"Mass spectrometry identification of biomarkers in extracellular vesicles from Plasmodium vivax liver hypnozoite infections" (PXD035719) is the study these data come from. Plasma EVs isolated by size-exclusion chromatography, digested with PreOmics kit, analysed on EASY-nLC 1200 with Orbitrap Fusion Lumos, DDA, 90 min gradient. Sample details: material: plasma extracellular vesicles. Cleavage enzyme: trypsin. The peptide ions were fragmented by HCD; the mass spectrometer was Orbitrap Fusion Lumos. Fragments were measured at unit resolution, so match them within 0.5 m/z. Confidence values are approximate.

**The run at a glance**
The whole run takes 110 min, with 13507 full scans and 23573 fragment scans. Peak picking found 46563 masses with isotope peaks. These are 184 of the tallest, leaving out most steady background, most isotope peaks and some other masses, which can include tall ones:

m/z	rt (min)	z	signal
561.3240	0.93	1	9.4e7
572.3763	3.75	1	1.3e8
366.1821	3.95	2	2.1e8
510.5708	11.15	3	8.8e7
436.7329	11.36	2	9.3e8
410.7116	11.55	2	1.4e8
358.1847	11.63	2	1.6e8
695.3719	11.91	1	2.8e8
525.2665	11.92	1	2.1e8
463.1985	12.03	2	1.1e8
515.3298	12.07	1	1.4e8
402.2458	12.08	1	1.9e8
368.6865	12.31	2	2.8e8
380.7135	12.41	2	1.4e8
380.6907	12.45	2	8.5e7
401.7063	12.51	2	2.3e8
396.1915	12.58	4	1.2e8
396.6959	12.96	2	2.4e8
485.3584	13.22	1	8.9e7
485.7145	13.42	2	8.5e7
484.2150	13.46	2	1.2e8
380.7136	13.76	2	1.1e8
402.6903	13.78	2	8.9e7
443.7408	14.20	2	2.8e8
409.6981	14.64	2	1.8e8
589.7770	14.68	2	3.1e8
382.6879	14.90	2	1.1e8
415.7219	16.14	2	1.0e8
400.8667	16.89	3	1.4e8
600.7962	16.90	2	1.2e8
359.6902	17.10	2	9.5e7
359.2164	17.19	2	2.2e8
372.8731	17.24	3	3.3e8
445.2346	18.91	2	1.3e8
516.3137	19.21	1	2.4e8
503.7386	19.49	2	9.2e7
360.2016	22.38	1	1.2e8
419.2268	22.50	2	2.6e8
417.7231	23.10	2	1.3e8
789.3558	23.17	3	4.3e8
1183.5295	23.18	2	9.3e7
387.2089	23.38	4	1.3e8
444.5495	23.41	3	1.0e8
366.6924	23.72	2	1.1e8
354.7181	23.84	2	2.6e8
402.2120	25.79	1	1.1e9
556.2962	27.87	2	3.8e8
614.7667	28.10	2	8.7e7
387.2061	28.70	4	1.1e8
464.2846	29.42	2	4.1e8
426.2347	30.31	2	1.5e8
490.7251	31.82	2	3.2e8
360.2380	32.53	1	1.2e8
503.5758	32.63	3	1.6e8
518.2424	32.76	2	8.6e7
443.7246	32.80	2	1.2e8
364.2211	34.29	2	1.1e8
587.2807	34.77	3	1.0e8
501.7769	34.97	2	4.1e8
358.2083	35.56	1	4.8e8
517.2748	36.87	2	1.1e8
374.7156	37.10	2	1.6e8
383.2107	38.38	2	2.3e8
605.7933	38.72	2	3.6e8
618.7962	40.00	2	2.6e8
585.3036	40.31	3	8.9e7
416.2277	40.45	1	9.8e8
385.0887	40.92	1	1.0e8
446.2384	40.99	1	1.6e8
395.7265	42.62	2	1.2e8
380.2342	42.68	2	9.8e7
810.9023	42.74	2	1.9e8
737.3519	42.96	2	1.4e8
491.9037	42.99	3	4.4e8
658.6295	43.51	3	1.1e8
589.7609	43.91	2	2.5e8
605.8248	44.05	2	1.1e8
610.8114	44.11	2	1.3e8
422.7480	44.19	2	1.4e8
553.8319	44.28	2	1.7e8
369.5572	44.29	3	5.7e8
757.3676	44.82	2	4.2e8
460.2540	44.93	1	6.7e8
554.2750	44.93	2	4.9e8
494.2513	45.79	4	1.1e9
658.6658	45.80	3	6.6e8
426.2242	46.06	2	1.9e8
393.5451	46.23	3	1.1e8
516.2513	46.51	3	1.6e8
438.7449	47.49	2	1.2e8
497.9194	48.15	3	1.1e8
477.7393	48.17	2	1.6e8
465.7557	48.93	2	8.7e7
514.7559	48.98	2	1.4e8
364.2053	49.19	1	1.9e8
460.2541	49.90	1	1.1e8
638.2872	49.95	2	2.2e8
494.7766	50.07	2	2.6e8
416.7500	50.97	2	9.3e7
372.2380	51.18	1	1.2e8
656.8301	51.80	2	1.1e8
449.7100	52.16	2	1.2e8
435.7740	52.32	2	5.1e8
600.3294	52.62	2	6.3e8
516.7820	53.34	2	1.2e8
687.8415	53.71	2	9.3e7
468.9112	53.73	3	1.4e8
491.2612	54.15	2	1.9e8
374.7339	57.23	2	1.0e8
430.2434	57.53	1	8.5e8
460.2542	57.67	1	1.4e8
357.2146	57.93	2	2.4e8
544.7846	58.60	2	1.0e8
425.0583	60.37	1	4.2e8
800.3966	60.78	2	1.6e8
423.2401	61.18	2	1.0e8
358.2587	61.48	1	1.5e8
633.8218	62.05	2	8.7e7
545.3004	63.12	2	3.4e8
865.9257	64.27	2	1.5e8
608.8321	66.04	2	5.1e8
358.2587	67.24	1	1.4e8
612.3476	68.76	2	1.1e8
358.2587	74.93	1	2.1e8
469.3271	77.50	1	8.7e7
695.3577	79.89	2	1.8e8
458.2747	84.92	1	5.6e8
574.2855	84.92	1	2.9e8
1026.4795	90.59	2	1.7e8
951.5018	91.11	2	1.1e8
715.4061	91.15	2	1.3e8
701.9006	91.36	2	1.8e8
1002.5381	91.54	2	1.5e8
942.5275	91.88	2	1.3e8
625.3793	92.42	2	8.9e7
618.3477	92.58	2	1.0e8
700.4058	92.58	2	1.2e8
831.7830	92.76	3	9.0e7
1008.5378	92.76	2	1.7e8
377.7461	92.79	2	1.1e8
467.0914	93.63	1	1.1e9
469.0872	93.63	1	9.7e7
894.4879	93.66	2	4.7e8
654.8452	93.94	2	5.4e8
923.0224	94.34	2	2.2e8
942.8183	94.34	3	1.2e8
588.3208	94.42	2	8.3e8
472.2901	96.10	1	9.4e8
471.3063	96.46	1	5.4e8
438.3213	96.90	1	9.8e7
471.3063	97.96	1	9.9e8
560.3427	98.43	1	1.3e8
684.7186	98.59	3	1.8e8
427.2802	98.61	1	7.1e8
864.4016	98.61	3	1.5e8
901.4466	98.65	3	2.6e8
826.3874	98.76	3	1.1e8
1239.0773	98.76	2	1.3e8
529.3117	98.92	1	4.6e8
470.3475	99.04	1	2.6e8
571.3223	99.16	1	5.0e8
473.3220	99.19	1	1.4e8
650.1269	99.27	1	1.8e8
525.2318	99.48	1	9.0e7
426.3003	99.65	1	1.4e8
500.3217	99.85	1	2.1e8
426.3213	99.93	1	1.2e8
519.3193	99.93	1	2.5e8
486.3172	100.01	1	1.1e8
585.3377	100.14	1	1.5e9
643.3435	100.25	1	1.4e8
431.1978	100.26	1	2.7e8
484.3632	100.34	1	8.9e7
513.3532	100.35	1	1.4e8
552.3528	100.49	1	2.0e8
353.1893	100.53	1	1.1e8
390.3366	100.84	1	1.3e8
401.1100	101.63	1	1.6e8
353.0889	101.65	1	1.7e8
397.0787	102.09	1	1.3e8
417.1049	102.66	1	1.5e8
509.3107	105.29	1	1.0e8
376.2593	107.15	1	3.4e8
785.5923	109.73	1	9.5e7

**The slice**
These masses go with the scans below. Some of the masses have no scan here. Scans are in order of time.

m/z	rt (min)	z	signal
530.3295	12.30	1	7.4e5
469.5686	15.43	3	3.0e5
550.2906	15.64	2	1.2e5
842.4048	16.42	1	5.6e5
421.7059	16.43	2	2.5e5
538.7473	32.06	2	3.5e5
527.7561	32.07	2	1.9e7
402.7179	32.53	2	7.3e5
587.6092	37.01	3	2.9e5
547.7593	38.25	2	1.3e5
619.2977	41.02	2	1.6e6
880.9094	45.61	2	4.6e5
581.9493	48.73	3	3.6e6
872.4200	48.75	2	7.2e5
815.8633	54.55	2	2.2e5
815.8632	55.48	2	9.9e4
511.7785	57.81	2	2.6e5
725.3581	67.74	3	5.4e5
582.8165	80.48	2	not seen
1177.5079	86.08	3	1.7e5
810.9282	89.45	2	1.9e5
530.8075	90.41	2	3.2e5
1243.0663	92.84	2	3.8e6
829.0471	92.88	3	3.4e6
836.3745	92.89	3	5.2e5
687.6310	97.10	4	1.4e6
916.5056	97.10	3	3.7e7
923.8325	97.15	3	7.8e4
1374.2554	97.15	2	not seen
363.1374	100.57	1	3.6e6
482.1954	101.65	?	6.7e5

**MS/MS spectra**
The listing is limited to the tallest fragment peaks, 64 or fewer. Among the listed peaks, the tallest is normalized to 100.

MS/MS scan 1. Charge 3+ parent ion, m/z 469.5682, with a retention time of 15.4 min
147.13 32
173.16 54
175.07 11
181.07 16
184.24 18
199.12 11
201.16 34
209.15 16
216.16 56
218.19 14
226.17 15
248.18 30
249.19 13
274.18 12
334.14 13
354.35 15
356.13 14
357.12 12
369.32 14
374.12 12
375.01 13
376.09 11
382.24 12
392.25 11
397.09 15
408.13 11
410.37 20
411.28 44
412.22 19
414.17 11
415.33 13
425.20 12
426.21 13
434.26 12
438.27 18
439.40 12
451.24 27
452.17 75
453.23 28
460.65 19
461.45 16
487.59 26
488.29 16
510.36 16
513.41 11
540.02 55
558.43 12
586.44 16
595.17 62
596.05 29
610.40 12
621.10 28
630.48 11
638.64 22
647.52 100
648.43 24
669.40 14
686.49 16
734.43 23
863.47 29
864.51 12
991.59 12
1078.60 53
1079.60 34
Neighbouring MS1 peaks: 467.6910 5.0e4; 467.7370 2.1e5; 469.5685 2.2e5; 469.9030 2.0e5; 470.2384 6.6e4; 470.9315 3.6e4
Assignment: ISQSQESHVYTK (confident, 99%)
Assignments: y1 = 147.13, a2 = 173.16, b2 = 201.16, y2 = 248.18, y3 = 411.28, y4 = 510.36, y9(2+) = 540.02, y11(2+) or y5 = 647.52, y6 = 734.43, y7 = 863.47, y7 13C = 864.51, y8 = 991.59, y9 = 1078.60, y9 13C = 1079.60

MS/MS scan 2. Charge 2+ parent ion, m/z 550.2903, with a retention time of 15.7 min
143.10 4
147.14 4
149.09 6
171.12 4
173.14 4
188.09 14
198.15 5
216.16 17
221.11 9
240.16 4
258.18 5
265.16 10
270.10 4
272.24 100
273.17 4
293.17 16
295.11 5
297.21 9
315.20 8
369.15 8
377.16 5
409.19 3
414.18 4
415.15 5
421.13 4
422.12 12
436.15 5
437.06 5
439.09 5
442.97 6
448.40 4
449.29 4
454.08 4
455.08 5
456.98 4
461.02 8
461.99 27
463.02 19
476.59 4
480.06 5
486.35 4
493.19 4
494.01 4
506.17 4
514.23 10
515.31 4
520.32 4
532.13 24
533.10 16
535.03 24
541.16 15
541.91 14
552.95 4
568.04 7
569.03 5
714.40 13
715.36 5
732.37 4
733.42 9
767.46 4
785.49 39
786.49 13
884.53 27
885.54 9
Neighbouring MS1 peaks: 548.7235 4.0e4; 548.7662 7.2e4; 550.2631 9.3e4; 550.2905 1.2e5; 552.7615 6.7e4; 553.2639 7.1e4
Assignment: NTVASLHTEK (confident, 99%)
Assignments: y1 = 147.14, a2 = 188.09, b2-18 = 198.15, b2 = 216.16, y2-18 = 258.18, b3-18 = 297.21, b3 = 315.20, b4-17 = 369.15, y3 = 377.16, y4 = 514.23, y4 13C = 515.31, precursor-18(2+) = 541.16, y6 = 714.40, y6 13C = 715.36, y7-18 = 767.46, y7 = 785.49, y7 13C = 786.49, y8 = 884.53, y8 13C = 885.54

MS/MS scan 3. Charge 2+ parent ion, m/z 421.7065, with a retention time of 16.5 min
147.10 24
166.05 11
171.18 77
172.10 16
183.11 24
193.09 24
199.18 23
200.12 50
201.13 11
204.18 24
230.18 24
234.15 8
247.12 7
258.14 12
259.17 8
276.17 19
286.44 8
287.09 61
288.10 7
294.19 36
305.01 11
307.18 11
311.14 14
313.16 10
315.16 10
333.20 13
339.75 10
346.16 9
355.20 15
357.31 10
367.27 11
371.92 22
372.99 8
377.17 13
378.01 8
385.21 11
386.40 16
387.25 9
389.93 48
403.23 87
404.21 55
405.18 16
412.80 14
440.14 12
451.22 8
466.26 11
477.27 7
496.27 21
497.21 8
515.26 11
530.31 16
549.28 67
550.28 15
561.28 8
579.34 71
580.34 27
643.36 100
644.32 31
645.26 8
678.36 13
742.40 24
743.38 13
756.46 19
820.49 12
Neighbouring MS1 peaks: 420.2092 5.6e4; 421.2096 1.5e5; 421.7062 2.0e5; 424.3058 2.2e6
Assignment: AQLVDM[Oxidation]K plus a sodium ion in place of a proton (+21.982 Da), site not determined (fairly confident, 90%)
Assignments: y1 = 147.10, b2-17 = 183.11, b2 = 200.12, y2-18 = 276.17, y2 = 294.19, b3 = 313.16, y6(2+) = 386.40, precursor-18(2+) = 412.80, y4 = 530.31, b5 = 549.28, b5 13C = 550.28, y5 = 643.36, y5 13C = 644.32, b6-18 = 678.36

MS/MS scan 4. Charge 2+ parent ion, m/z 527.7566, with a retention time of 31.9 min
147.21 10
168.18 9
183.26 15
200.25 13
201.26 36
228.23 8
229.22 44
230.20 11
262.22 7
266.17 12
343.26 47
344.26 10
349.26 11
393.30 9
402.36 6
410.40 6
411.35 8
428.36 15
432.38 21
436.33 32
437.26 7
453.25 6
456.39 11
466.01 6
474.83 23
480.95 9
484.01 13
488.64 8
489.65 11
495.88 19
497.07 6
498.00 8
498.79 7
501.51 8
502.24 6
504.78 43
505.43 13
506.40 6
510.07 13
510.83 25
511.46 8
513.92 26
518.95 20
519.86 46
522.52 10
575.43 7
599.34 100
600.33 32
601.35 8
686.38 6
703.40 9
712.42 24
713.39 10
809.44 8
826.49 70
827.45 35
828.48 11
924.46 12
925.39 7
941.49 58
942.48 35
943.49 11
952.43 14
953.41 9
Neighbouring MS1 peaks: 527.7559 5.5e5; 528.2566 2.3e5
Assignment: LDNIYSSDK (confident, 99%)
Assignments: y1 = 147.21, a2 = 201.26, b2 = 229.22, y2 = 262.22, b3 = 343.26, y3 = 349.26, a4 = 428.36, y4 = 436.33, y4 13C = 437.26, b4 = 456.39, precursor-18(2+) = 518.95, y5 = 599.34, y5 13C = 600.33, y6 = 712.42, y6 13C = 713.39, y7-17 = 809.44, y7 = 826.49, y7 13C = 827.45, y8-17 = 924.46, y8-17 13C = 925.39, y8 = 941.49, y8 13C = 942.48

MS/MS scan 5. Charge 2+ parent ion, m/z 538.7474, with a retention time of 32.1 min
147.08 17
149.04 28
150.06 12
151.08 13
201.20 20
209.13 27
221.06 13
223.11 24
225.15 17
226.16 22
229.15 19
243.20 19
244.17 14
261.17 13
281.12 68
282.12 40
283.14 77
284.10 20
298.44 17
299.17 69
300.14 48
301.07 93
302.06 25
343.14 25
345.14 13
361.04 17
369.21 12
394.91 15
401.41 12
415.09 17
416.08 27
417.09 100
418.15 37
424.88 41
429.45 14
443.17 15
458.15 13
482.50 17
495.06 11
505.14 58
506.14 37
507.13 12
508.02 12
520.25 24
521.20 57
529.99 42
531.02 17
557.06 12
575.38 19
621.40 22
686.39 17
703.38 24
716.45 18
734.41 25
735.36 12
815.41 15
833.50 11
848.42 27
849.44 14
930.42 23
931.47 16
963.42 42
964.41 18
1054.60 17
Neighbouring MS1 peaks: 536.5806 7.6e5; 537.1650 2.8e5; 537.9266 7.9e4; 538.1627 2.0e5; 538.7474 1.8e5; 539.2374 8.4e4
Relative to scan 4, the neutral mass is about 21.98 Da heavier. Recurring here: scan 4's b2, b3 and y1. Shifted by that mass: scan 4's y4 to 458.15, y5 to 621.40, y6 to 734.41, y7 to 848.42, y8 to 963.42.
Assignment: LDNIYSSDK, carrying a sodium ion in place of a proton (+21.982 Da) at an undetermined site (fairly confident, 90%)
Assignments: y1 = 147.08, a2 = 201.20, b2 = 229.15, b3 = 343.14, y7(2+) = 424.88, y4 = 458.15, precursor-18(2+) = 529.99, y5 = 621.40, y6 = 734.41, y6 13C = 735.36, y7 = 848.42, y7 13C = 849.44, b8 = 930.42, b8 13C = 931.47, y8 = 963.42, y8 13C = 964.41

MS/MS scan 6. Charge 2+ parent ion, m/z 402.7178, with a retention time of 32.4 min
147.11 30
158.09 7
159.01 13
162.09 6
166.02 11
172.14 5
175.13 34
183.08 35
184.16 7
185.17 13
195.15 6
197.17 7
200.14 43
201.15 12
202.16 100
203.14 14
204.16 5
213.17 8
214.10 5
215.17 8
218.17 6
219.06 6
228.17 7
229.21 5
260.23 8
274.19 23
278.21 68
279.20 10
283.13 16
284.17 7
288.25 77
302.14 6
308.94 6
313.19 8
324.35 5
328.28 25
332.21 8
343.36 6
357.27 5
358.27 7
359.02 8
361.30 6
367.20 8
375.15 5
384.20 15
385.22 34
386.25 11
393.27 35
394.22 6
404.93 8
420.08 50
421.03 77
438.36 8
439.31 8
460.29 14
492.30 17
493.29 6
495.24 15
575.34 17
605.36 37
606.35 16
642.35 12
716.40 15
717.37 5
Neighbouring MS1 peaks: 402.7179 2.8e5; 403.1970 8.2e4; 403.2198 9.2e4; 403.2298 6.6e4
Compared with scan 3, the neutral mass is about 37.98 Da lighter. Shared peaks include that scan's b2, b3 and y1. Shifted by that mass, divided by the ion's charge: scan 3's y4 to 492.30, y5 to 605.36, y6(2+) to 367.20.
Assignment: AQLVDMK (confident, 99%)
Assignments: y1 = 147.11, a2 = 172.14, b2-17 = 183.08, b2 = 200.14, y2-18 = 260.23, y2 = 278.21, b3 = 313.19, y6(2+) = 367.20, y3-18 = 375.15, y3 = 393.27, y4 = 492.30, y4 13C = 493.29, y5 = 605.36, y5 13C = 606.35, y6-17 = 716.40, y6-17 13C = 717.37

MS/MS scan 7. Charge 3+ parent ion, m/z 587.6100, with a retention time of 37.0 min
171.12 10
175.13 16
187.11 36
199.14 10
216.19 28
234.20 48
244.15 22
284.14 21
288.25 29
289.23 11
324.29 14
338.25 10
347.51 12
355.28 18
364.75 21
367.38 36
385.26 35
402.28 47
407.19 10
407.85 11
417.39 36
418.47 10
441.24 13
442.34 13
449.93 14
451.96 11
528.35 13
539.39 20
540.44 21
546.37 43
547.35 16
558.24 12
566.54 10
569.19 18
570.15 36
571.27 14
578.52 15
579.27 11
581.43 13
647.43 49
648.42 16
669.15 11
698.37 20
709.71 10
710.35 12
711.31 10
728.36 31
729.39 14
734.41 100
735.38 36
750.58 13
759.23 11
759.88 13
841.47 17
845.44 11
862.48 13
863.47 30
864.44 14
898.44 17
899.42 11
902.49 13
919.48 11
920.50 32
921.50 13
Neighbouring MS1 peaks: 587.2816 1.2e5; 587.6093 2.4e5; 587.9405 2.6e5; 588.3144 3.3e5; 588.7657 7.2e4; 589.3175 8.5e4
Assignment: NEVHTM[Oxidation]LGQ[Deamidated]STEEIR (fairly confident, 95%)
Assignments: y1 = 175.13, a2 = 216.19, b2 = 244.15, y2 = 288.25, y5(2+) = 324.29, b6(2+) = 364.75, y3 = 417.39, y3 13C = 418.47, b8(2+) = 449.93, y4-18 = 528.35, y4 = 546.37, y4 13C = 547.35, y5 = 647.43, y5 13C = 648.42, b6 = 728.36, b6 13C = 729.39, y6 = 734.41, y6 13C = 735.38, b7 = 841.47, y7 = 863.47, y7 13C = 864.44, b8 = 898.44, b8 13C = 899.42, y8 = 920.50, y8 13C = 921.50

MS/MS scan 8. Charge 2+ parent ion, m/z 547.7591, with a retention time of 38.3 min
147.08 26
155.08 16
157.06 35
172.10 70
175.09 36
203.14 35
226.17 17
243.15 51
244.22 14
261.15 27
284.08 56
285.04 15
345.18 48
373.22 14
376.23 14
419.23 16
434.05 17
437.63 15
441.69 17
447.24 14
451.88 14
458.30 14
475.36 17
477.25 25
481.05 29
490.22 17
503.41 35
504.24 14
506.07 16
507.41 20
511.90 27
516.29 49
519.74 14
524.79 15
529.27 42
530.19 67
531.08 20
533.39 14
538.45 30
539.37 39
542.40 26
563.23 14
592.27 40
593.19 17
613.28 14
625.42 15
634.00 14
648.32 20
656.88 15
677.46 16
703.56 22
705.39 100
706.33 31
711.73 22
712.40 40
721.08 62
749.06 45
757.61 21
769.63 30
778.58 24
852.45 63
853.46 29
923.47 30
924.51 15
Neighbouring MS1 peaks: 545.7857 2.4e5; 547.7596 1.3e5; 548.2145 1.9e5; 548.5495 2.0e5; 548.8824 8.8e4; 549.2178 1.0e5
Assignment: GNAFLDTDNK (confident, 99%)
Assignments: y1 = 147.08, b2-17 = 155.08, b2 = 172.10, b3-17 = 226.17, b3 = 243.15, y2 = 261.15, b4-17 = 373.22, y3 = 376.23, y4 = 477.25, b5 = 503.41, b5 13C = 504.24, y5 = 592.27, y5 13C = 593.19, y6 = 705.39, y6 13C = 706.33, y7 = 852.45, y7 13C = 853.46, y8 = 923.47, y8 13C = 924.51

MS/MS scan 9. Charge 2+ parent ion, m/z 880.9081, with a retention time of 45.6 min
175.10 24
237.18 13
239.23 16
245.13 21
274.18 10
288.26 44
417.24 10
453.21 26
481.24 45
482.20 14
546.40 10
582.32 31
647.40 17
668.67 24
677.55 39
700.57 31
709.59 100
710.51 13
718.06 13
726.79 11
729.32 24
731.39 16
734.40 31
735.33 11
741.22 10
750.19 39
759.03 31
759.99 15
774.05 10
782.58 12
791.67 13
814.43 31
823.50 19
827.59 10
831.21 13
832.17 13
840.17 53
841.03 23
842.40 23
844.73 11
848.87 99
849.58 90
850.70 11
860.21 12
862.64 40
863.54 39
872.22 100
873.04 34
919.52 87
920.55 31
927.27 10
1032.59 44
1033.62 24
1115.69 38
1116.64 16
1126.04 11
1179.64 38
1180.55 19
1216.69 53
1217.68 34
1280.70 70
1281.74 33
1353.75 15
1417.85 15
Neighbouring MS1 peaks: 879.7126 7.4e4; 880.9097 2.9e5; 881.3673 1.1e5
The same neutral mass as scan 7, in a different charge state, but 9 min later. A modification may sit on another residue here, which would move the fragments between the two sites. Recurring here: that scan's y1, y2, y3, y4, y5 and y6.
Assignment: N[Deamidated]EVHTM[Oxidation]LGQSTEEIR (confident, 98%)
Assignments: y1 = 175.10, b2 = 245.13, y2 = 288.26, y3 = 417.24, a4 = 453.21, b4 = 481.24, b4 13C = 482.20, y4 = 546.40, b5 = 582.32, y5 = 647.40, y12(2+) = 709.59, b6 = 729.32, y6 = 734.40, y6 13C = 735.33, y13(2+) = 759.03, y14(2+) = 823.50, b7 = 842.40, y7 = 862.64, precursor-18(2+) = 872.22, y8 = 919.52, y8 13C = 920.55, y9 = 1032.59, y9 13C = 1033.62, y10 = 1179.64, y10 13C = 1180.55, y11 = 1280.70, y11 13C = 1281.74, y12 = 1417.85

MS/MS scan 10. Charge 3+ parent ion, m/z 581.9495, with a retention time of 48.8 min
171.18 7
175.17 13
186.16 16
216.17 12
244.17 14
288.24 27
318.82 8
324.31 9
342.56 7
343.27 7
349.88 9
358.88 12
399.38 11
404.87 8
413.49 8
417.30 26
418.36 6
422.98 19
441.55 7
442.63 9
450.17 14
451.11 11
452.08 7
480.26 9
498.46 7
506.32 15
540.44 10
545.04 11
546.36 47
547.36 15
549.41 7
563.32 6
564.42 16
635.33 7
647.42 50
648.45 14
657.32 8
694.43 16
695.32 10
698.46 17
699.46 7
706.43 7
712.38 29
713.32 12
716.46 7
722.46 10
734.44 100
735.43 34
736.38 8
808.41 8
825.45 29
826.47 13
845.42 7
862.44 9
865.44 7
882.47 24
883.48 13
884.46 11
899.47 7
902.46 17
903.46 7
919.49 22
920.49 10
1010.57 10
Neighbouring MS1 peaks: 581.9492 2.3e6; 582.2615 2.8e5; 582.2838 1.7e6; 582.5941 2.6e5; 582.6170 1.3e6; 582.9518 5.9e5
Relative to scan 9, the neutral mass is about 16.97 Da lighter. The peaks in common include scan 9's y1, y2, y3, y4, y5, y6, y7 and y8. Shifted by that mass: that scan's b6 to 712.38, b7 to 825.45.
Assignment: NEVHTMLGQSTEEIR (confident, 99%)
Assignments: y1 = 175.17, a2 = 216.17, b2 = 244.17, y2 = 288.24, y5(2+) = 324.31, b3 = 343.27, b7(2+) = 413.49, y3 = 417.30, y3 13C = 418.36, b4 = 480.26, b10-18(2+) = 540.44, y4 = 546.36, y4 13C = 547.36, b10(2+) = 549.41, b5-18 = 563.32, y5 = 647.42, y5 13C = 648.45, b6-18 = 694.43, b6 = 712.38, b6 13C = 713.32, y6-18 = 716.46, y6 = 734.44, y6 13C = 735.43, b7-17 = 808.41, b7 = 825.45, b7 13C = 826.47, y7-17 = 845.42, y7 = 862.44, b8-17 = 865.44, b8 = 882.47, b8 13C = 883.48, y8-17 = 902.46, y8-17 13C = 903.46, y8 = 919.49, y8 13C = 920.49, b9 = 1010.57

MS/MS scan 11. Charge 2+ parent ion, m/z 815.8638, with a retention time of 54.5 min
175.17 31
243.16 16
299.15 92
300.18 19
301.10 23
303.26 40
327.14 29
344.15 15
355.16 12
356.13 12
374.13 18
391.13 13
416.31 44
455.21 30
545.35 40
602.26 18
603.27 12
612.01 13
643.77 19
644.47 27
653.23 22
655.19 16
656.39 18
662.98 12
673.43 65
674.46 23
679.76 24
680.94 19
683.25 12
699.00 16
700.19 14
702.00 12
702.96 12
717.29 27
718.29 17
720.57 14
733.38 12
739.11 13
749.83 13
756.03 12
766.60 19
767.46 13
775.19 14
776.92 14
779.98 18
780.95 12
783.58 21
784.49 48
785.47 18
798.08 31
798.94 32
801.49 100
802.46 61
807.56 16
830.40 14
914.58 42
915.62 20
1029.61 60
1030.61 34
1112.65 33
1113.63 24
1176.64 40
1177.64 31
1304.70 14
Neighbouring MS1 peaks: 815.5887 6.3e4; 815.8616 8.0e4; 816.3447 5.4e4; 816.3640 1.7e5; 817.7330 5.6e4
Assignment: M[Dioxidation]YQM[Oxidation]DIQQELQR (fairly confident, 85%)
Assignments: y1 = 175.17, a2 = 299.15, y2 = 303.26, b2 = 327.14, y3 = 416.31, b3 = 455.21, y4 = 545.35, b4 = 602.26, y5-17 = 656.39, y5 = 673.43, y5 13C = 674.46, b5 = 717.29, y6-17 = 784.49, y6-17 13C = 785.47, y6 = 801.49, y6 13C = 802.46, b6 = 830.40, y7 = 914.58, y7 13C = 915.62, y8 = 1029.61, y8 13C = 1030.61, y9 = 1176.64, y9 13C = 1177.64, y10 = 1304.70

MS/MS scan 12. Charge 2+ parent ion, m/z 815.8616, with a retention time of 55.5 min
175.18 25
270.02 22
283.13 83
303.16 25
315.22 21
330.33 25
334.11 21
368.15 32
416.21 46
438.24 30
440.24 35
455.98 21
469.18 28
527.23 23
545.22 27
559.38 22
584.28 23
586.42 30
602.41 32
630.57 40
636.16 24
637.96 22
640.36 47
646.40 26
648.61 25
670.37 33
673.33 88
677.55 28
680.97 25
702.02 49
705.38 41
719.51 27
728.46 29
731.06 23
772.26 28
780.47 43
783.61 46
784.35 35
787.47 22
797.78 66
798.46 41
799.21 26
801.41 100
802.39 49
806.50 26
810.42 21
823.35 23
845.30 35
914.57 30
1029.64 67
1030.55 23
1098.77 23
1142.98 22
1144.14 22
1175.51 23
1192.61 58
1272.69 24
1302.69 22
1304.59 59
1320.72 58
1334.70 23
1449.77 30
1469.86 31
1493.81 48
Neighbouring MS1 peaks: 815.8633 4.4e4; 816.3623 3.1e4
Same precursor as scan 11. A modification may sit on another residue here, which would move the fragments between the two sites. Recurring here: that scan's y1, y2, y3, y4, y5, y6, y7 and y8.
Assignment: M[Oxidation]YQM[Dioxidation]DIQQELQR (fairly confident, 90%)
Assignments: y1 = 175.18, a2 = 283.13, y2 = 303.16, y3 = 416.21, y4-18 = 527.23, y4 = 545.22, b4-18 = 584.28, b4 = 602.41, y5 = 673.33, y6 = 801.41, y6 13C = 802.39, y7 = 914.57, y8 = 1029.64, y8 13C = 1030.55, y9-17 = 1175.51, y9 = 1192.61, y10-18 = 1302.69, y10 = 1320.72

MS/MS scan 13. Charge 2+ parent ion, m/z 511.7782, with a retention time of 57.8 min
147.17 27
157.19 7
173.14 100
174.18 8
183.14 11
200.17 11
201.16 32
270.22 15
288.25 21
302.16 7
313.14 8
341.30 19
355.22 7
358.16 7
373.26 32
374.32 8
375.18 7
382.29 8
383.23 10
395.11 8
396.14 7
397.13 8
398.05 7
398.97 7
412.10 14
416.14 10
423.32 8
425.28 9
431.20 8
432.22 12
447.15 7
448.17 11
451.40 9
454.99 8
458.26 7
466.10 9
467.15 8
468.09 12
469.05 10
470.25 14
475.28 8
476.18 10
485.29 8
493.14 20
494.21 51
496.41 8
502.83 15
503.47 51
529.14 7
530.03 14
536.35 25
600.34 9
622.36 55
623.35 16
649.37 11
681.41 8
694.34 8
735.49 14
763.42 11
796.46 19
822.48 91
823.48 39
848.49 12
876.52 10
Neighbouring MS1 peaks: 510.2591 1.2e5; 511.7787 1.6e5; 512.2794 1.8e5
Assignment: SLSIPENLK and a sodium ion in place of a proton (+21.982 Da), position not fixed by the fragments (fairly confident, 90%)
Assignments: y1 = 147.17, a2 = 173.14, b2-18 = 183.14, b2 = 201.16, b3-18 = 270.22, b3 = 288.25, y3 = 374.32, b4-18 = 383.23, precursor-18(2+) = 502.83, y5 = 622.36, y5 13C = 623.35, b6 = 649.37, y6 = 735.49, b7 = 763.42, y7 = 822.48, y7 13C = 823.48, a8 = 848.49, b8 = 876.52

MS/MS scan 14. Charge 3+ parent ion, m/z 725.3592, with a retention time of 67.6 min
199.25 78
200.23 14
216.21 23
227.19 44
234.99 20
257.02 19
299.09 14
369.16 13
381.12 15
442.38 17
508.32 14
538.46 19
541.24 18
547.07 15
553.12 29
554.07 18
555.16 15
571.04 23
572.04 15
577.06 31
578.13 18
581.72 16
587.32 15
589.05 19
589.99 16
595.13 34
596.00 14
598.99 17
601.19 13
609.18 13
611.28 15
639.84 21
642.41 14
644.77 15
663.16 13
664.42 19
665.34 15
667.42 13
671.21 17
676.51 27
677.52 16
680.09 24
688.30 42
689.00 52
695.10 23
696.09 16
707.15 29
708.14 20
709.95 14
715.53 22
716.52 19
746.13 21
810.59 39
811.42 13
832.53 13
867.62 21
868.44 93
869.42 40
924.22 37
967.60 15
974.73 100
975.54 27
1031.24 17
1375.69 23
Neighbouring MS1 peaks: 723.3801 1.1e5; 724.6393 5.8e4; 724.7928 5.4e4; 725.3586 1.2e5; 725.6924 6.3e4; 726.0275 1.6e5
Assignment: ILTNIEDPSSHVPEFSSSSK (confident, 99%)
Assignments: a2 = 199.25, y2-18 = 216.21, b2 = 227.19, y10(3+) = 369.16, b4 = 442.38, y10(2+) = 553.12, y12(2+) = 639.84, y6 = 642.41, b6-17 = 667.42, y13(2+) = 688.30, y14(2+) = 746.13, y15(2+) = 810.59, y8 = 868.44, y8 13C = 869.42, y17(2+) = 924.22, y9 = 967.60, y18(2+) = 974.73, y19(2+) = 1031.24, y13 = 1375.69

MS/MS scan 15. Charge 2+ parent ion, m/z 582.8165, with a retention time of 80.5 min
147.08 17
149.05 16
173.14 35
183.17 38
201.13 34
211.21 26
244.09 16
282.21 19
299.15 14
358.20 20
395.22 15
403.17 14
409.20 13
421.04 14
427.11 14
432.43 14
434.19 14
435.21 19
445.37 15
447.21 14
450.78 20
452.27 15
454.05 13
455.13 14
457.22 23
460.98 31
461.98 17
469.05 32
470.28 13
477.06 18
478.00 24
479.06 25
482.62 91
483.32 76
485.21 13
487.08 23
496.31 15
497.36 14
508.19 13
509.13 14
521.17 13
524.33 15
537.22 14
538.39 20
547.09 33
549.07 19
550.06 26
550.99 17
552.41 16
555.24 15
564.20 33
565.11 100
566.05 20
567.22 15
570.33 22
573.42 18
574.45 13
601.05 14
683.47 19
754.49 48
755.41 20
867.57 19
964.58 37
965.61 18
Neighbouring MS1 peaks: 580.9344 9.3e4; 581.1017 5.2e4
Assignment: AEPLALIVSHD (confident, 99%)
Assignments: a2 = 173.14, b2-18 = 183.17, b2 = 201.13, y3 = 358.20, y4 = 457.22, y5 = 570.33, y6 = 683.47, y7 = 754.49, y7 13C = 755.41, y8 = 867.57, y9 = 964.58, y9 13C = 965.61

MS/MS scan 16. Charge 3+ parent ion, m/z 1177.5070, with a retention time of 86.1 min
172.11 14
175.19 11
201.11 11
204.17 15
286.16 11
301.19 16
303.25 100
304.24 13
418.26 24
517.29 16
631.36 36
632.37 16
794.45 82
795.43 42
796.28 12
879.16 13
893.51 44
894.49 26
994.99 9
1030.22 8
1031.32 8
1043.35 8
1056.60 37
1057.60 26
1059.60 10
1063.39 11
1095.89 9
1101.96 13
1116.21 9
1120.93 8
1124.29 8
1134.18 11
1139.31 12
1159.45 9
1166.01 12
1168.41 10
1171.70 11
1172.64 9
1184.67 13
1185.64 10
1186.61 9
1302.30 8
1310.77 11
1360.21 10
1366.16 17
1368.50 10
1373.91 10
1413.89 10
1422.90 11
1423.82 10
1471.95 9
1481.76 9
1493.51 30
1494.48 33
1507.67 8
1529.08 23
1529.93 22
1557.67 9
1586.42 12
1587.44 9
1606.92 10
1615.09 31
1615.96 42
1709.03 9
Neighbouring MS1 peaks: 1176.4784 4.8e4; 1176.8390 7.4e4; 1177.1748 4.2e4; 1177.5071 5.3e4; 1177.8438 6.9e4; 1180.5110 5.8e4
Assignment: NGEGDACAVDIDGDGILNERDNCQYVYNVDQR (fairly confident, 90%)
Assignments: b2 = 172.11, y1 = 175.19, y2-17 = 286.16, b3 = 301.19, y2 = 303.25, y3 = 418.26, y4 = 517.29, y5 = 631.36, y5 13C = 632.37, y6 = 794.45, y6 13C = 795.43, y7 = 893.51, y7 13C = 894.49, y8 = 1056.60, y8 13C = 1057.60, y30(3+) = 1120.93, precursor-18(3+) = 1171.70, y9 = 1184.67, y9 13C = 1185.64, b25-18(2+) = 1310.77, b26-18(2+) = 1360.21, y26(2+) = 1494.48, b28(2+) = 1507.67, y29-18(2+) = 1606.92, b30(2+) = 1615.09, y29(2+) = 1615.96, y31(2+) = 1709.03

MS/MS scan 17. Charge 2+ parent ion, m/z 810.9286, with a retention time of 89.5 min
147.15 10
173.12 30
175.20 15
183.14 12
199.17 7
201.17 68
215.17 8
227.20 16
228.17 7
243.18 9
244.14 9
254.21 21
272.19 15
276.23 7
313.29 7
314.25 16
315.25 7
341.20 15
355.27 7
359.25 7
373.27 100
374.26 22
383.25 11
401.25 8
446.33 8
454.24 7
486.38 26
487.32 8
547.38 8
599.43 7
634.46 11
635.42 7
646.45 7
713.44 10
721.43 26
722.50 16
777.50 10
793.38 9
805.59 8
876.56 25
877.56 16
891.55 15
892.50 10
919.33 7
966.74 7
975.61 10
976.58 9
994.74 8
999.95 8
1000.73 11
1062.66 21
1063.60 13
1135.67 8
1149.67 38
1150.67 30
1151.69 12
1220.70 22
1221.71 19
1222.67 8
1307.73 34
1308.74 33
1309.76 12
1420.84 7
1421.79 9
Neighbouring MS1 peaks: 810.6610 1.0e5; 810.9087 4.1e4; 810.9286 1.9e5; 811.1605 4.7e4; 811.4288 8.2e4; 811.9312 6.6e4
Assignment: AELSASSVYNLLPEK (confident, 99%)
Assignments: y1 = 147.15, a2 = 173.12, b2-18 = 183.14, b2 = 201.17, y2 = 276.23, b3 = 314.25, y3-18 = 355.27, y3 = 373.27, y3 13C = 374.26, b4-18 = 383.25, b4 = 401.25, b5-18 = 454.24, y4 = 486.38, y4 13C = 487.32, y5 = 599.43, b7 = 646.45, y6 = 713.44, y7 = 876.56, y7 13C = 877.56, y8 = 975.61, y9 = 1062.66, y9 13C = 1063.60, b11 = 1135.67, y10 = 1149.67, y10 13C = 1150.67, y11 = 1220.70, y11 13C = 1221.71, y12 = 1307.73, y12 13C = 1308.74, y13 = 1420.84

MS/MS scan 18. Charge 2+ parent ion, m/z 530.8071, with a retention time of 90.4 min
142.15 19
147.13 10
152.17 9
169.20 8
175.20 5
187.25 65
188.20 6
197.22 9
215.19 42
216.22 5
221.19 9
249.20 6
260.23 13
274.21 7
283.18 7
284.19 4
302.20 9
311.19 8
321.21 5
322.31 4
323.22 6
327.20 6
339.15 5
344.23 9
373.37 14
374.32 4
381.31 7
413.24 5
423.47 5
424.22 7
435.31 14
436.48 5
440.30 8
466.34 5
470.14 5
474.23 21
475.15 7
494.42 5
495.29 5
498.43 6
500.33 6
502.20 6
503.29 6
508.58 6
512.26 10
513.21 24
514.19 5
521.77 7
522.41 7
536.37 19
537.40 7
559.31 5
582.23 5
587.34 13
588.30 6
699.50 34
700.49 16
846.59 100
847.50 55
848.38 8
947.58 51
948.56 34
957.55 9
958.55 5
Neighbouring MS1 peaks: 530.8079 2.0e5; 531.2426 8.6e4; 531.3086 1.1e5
Assignment: LTFYYLIK (confident, 99%)
Assignments: y1 = 147.13, a2 = 187.25, b2-18 = 197.22, b2 = 215.19, y2 = 260.23, b3-18 = 344.23, y3 = 373.37, y3 13C = 374.32, y7(2+) = 474.23, y4 = 536.37, y4 13C = 537.40, y5 = 699.50, y5 13C = 700.49, y6 = 846.59, y6 13C = 847.50, y7 = 947.58, y7 13C = 948.56

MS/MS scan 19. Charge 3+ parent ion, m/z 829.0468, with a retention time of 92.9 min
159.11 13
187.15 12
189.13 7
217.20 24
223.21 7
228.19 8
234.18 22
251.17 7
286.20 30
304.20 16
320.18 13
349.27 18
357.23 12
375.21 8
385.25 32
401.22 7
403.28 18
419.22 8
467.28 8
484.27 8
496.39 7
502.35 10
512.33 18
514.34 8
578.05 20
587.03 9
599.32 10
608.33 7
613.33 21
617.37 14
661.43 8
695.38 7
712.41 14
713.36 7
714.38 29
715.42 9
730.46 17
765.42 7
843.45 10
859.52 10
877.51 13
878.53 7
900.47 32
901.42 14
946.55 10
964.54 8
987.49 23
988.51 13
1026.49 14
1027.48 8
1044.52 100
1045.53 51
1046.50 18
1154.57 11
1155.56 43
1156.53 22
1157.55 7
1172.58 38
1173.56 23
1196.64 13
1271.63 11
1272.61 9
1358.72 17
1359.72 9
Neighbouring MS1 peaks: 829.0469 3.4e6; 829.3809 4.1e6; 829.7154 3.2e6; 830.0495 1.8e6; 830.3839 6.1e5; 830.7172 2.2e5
Assignment: TDSVVDLFSYSVQGSGETTYDSK (confident, 99%)
Assignments: a2 = 189.13, b2 = 217.20, y2 = 234.18, b3-18 = 286.20, b3 = 304.20, y3 = 349.27, a4 = 375.21, b4-18 = 385.25, b4 = 403.28, b5-18 = 484.27, b5 = 502.35, y4 = 512.33, y11-18(2+) = 578.05, y11(2+) = 587.03, y5 = 613.33, b6 = 617.37, b7-18 or b13-18(2+) = 712.41, y6 = 714.38, y6 13C = 715.42, b7 = 730.46, y7 = 843.45, b8-18 = 859.52, b8 = 877.51, y8 = 900.47, y8 13C = 901.42, b9-18 = 946.55, b9 = 964.54, y9 = 987.49, y9 13C = 988.51, y10-18 = 1026.49, y10 = 1044.52, y10 13C = 1045.53, y11-18 = 1154.57, y11-17 = 1155.56, y11-17 13C = 1156.53, y11 = 1172.58, y11 13C = 1173.56, b11-18 = 1196.64, y12 = 1271.63, y12 13C = 1272.61, y13 = 1358.72, y13 13C = 1359.72

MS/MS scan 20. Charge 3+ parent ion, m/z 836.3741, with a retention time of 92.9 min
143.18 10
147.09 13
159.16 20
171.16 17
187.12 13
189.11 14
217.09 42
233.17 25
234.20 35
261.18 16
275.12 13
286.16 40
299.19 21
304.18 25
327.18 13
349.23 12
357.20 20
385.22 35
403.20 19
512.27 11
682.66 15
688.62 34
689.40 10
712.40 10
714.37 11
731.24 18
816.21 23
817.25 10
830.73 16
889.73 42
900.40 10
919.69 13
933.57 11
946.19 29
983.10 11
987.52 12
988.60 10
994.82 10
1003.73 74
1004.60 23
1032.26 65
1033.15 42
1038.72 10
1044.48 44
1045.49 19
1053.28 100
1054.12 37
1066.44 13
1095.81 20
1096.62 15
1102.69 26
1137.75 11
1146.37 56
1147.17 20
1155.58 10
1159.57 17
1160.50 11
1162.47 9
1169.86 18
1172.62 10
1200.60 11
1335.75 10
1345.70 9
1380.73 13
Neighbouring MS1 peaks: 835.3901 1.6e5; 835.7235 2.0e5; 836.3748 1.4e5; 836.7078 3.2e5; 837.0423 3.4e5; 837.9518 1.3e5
Assignment: unassigned

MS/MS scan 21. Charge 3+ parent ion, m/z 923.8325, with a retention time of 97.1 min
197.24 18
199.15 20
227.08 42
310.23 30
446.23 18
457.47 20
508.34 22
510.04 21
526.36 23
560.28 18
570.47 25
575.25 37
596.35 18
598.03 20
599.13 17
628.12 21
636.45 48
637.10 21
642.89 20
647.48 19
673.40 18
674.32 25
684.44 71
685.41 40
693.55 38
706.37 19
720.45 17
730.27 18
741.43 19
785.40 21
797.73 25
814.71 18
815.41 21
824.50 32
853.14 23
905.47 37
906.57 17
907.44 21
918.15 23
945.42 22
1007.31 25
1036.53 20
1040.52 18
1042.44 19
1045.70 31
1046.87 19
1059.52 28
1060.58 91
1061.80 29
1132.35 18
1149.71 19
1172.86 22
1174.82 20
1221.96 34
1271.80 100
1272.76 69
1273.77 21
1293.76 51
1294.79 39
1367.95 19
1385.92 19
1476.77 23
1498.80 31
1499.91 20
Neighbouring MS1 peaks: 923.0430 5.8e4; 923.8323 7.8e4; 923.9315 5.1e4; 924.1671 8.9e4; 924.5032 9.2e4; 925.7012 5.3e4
Assignment: no confident match

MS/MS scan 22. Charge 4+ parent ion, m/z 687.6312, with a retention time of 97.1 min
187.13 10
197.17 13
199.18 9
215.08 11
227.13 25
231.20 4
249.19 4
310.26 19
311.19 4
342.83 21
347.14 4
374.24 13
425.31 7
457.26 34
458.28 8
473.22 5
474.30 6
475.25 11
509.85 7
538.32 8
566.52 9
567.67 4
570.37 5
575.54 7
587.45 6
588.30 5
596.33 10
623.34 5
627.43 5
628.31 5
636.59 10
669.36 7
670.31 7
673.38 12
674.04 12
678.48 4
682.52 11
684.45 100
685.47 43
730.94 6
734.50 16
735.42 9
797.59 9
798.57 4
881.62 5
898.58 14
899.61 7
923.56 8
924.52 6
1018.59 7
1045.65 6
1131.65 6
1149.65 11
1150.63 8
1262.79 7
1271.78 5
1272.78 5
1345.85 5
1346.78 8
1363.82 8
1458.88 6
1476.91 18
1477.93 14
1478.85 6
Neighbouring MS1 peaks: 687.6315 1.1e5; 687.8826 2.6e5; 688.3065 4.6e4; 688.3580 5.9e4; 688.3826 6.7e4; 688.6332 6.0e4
Assignment: LTLPDFHVPEITIPEFTIPNVNLK (confident, 99%)
Assignments: a2 = 187.13, b2-18 = 197.17, b2 = 215.08, b3-18 = 310.26, y6(2+) = 342.83, y3 = 374.24, b4 = 425.31, y4 = 473.22, b10-18(2+) = 566.52, y5-17 = 570.37, b10(2+) = 575.54, y5 = 587.45, y11(2+) = 636.59, b6-18 = 669.36, b12-18(2+) = 673.38, b12(2+) = 682.52, y6 = 684.45, y6 13C = 685.47, y13-18(2+) = 734.50, y7 = 797.59, y7 13C = 798.57, y8-17 = 881.62, y8 = 898.58, y8 13C = 899.61, b8 = 923.56, y9 = 1045.65, b10-18 = 1131.65, b10 = 1149.65, b10 13C = 1150.63, b11 = 1262.79, y11 = 1271.78, b12-18 = 1345.85, b12 = 1363.82, b13-18 = 1458.88, b13 = 1476.91, b13 13C = 1477.93

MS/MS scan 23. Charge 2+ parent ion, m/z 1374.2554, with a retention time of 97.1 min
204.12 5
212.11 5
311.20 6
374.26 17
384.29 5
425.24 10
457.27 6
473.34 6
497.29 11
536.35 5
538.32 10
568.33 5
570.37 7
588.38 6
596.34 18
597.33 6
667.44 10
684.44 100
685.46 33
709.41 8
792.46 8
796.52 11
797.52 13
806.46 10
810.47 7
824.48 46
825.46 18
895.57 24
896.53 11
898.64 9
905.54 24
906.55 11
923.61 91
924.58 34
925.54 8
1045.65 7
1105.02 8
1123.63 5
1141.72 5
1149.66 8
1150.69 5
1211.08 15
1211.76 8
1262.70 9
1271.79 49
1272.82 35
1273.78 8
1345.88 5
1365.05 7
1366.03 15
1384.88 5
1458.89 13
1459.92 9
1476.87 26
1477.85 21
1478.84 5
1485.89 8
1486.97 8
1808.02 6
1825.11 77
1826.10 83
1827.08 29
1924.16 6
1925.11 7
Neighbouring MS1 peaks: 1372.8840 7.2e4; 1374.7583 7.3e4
The same neutral mass as scan 22, at another charge and at about the same time. Recurring here: scan 22's b13, y3, y4, y6, y7, y8, y9 and y11.
Assignment: LTLPDFHVPEITIPEFTIPNVNLK (confident, 99%)
Assignments: b3-17 = 311.20, y3 = 374.26, b4 = 425.24, y4 = 473.34, y5-17 = 570.37, y6-17 = 667.44, y6 = 684.44, y6 13C = 685.46, a7 = 796.52, y7 = 797.52, b7-18 = 806.46, b7 = 824.48, b7 13C = 825.46, a8 = 895.57, y8 = 898.64, b8-18 = 905.54, b8-18 13C = 906.55, b8 = 923.61, b8 13C = 924.58, y9 = 1045.65, y19(2+) = 1105.02, b10 = 1149.66, b10 13C = 1150.69, y21(2+) = 1211.08, b11 = 1262.70, y11 = 1271.79, y11 13C = 1272.82, b12-18 = 1345.88, y12 = 1384.88, b13-18 = 1458.89, b13-18 13C = 1459.92, b13 = 1476.87, b13 13C = 1477.85, y13 = 1485.89, y13 13C = 1486.97, y16-17 = 1808.02, y16 = 1825.11, y16 13C = 1826.10, y17 = 1924.16, y17 13C = 1925.11

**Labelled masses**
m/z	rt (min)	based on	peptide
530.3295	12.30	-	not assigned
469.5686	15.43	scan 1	ISQSQESHVYTK
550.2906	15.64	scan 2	NTVASLHTEK
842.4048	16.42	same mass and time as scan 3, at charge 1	AQLVDM[Oxidation]K, carrying a sodium ion in place of a proton (+21.982 Da) at an undetermined site
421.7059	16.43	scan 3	AQLVDM[Oxidation]K + a sodium ion in place of a proton (+21.982 Da) (site open)
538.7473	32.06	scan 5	LDNIYSSDK with a sodium ion in place of a proton (+21.982 Da); the site is not settled
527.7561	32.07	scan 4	LDNIYSSDK
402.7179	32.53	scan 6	AQLVDMK
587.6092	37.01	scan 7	NEVHTM[Oxidation]LGQ[Deamidated]STEEIR
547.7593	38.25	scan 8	GNAFLDTDNK
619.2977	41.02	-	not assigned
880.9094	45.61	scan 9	N[Deamidated]EVHTM[Oxidation]LGQSTEEIR
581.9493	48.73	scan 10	NEVHTMLGQSTEEIR
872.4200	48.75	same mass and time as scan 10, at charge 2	NEVHTMLGQSTEEIR
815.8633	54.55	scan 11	M[Dioxidation]YQM[Oxidation]DIQQELQR
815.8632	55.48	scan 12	M[Oxidation]YQM[Dioxidation]DIQQELQR
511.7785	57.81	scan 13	SLSIPENLK, carrying a sodium ion in place of a proton (+21.982 Da) at an undetermined site
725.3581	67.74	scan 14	ILTNIEDPSSHVPEFSSSSK
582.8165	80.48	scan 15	AEPLALIVSHD
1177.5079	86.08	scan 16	NGEGDACAVDIDGDGILNERDNCQYVYNVDQR
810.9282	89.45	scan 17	AELSASSVYNLLPEK
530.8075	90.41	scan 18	LTFYYLIK
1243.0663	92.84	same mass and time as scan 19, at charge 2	TDSVVDLFSYSVQGSGETTYDSK
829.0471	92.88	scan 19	TDSVVDLFSYSVQGSGETTYDSK
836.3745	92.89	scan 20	not assigned
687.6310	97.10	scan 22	LTLPDFHVPEITIPEFTIPNVNLK
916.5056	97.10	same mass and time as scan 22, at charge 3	LTLPDFHVPEITIPEFTIPNVNLK
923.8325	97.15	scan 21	not assigned
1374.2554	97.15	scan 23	LTLPDFHVPEITIPEFTIPNVNLK
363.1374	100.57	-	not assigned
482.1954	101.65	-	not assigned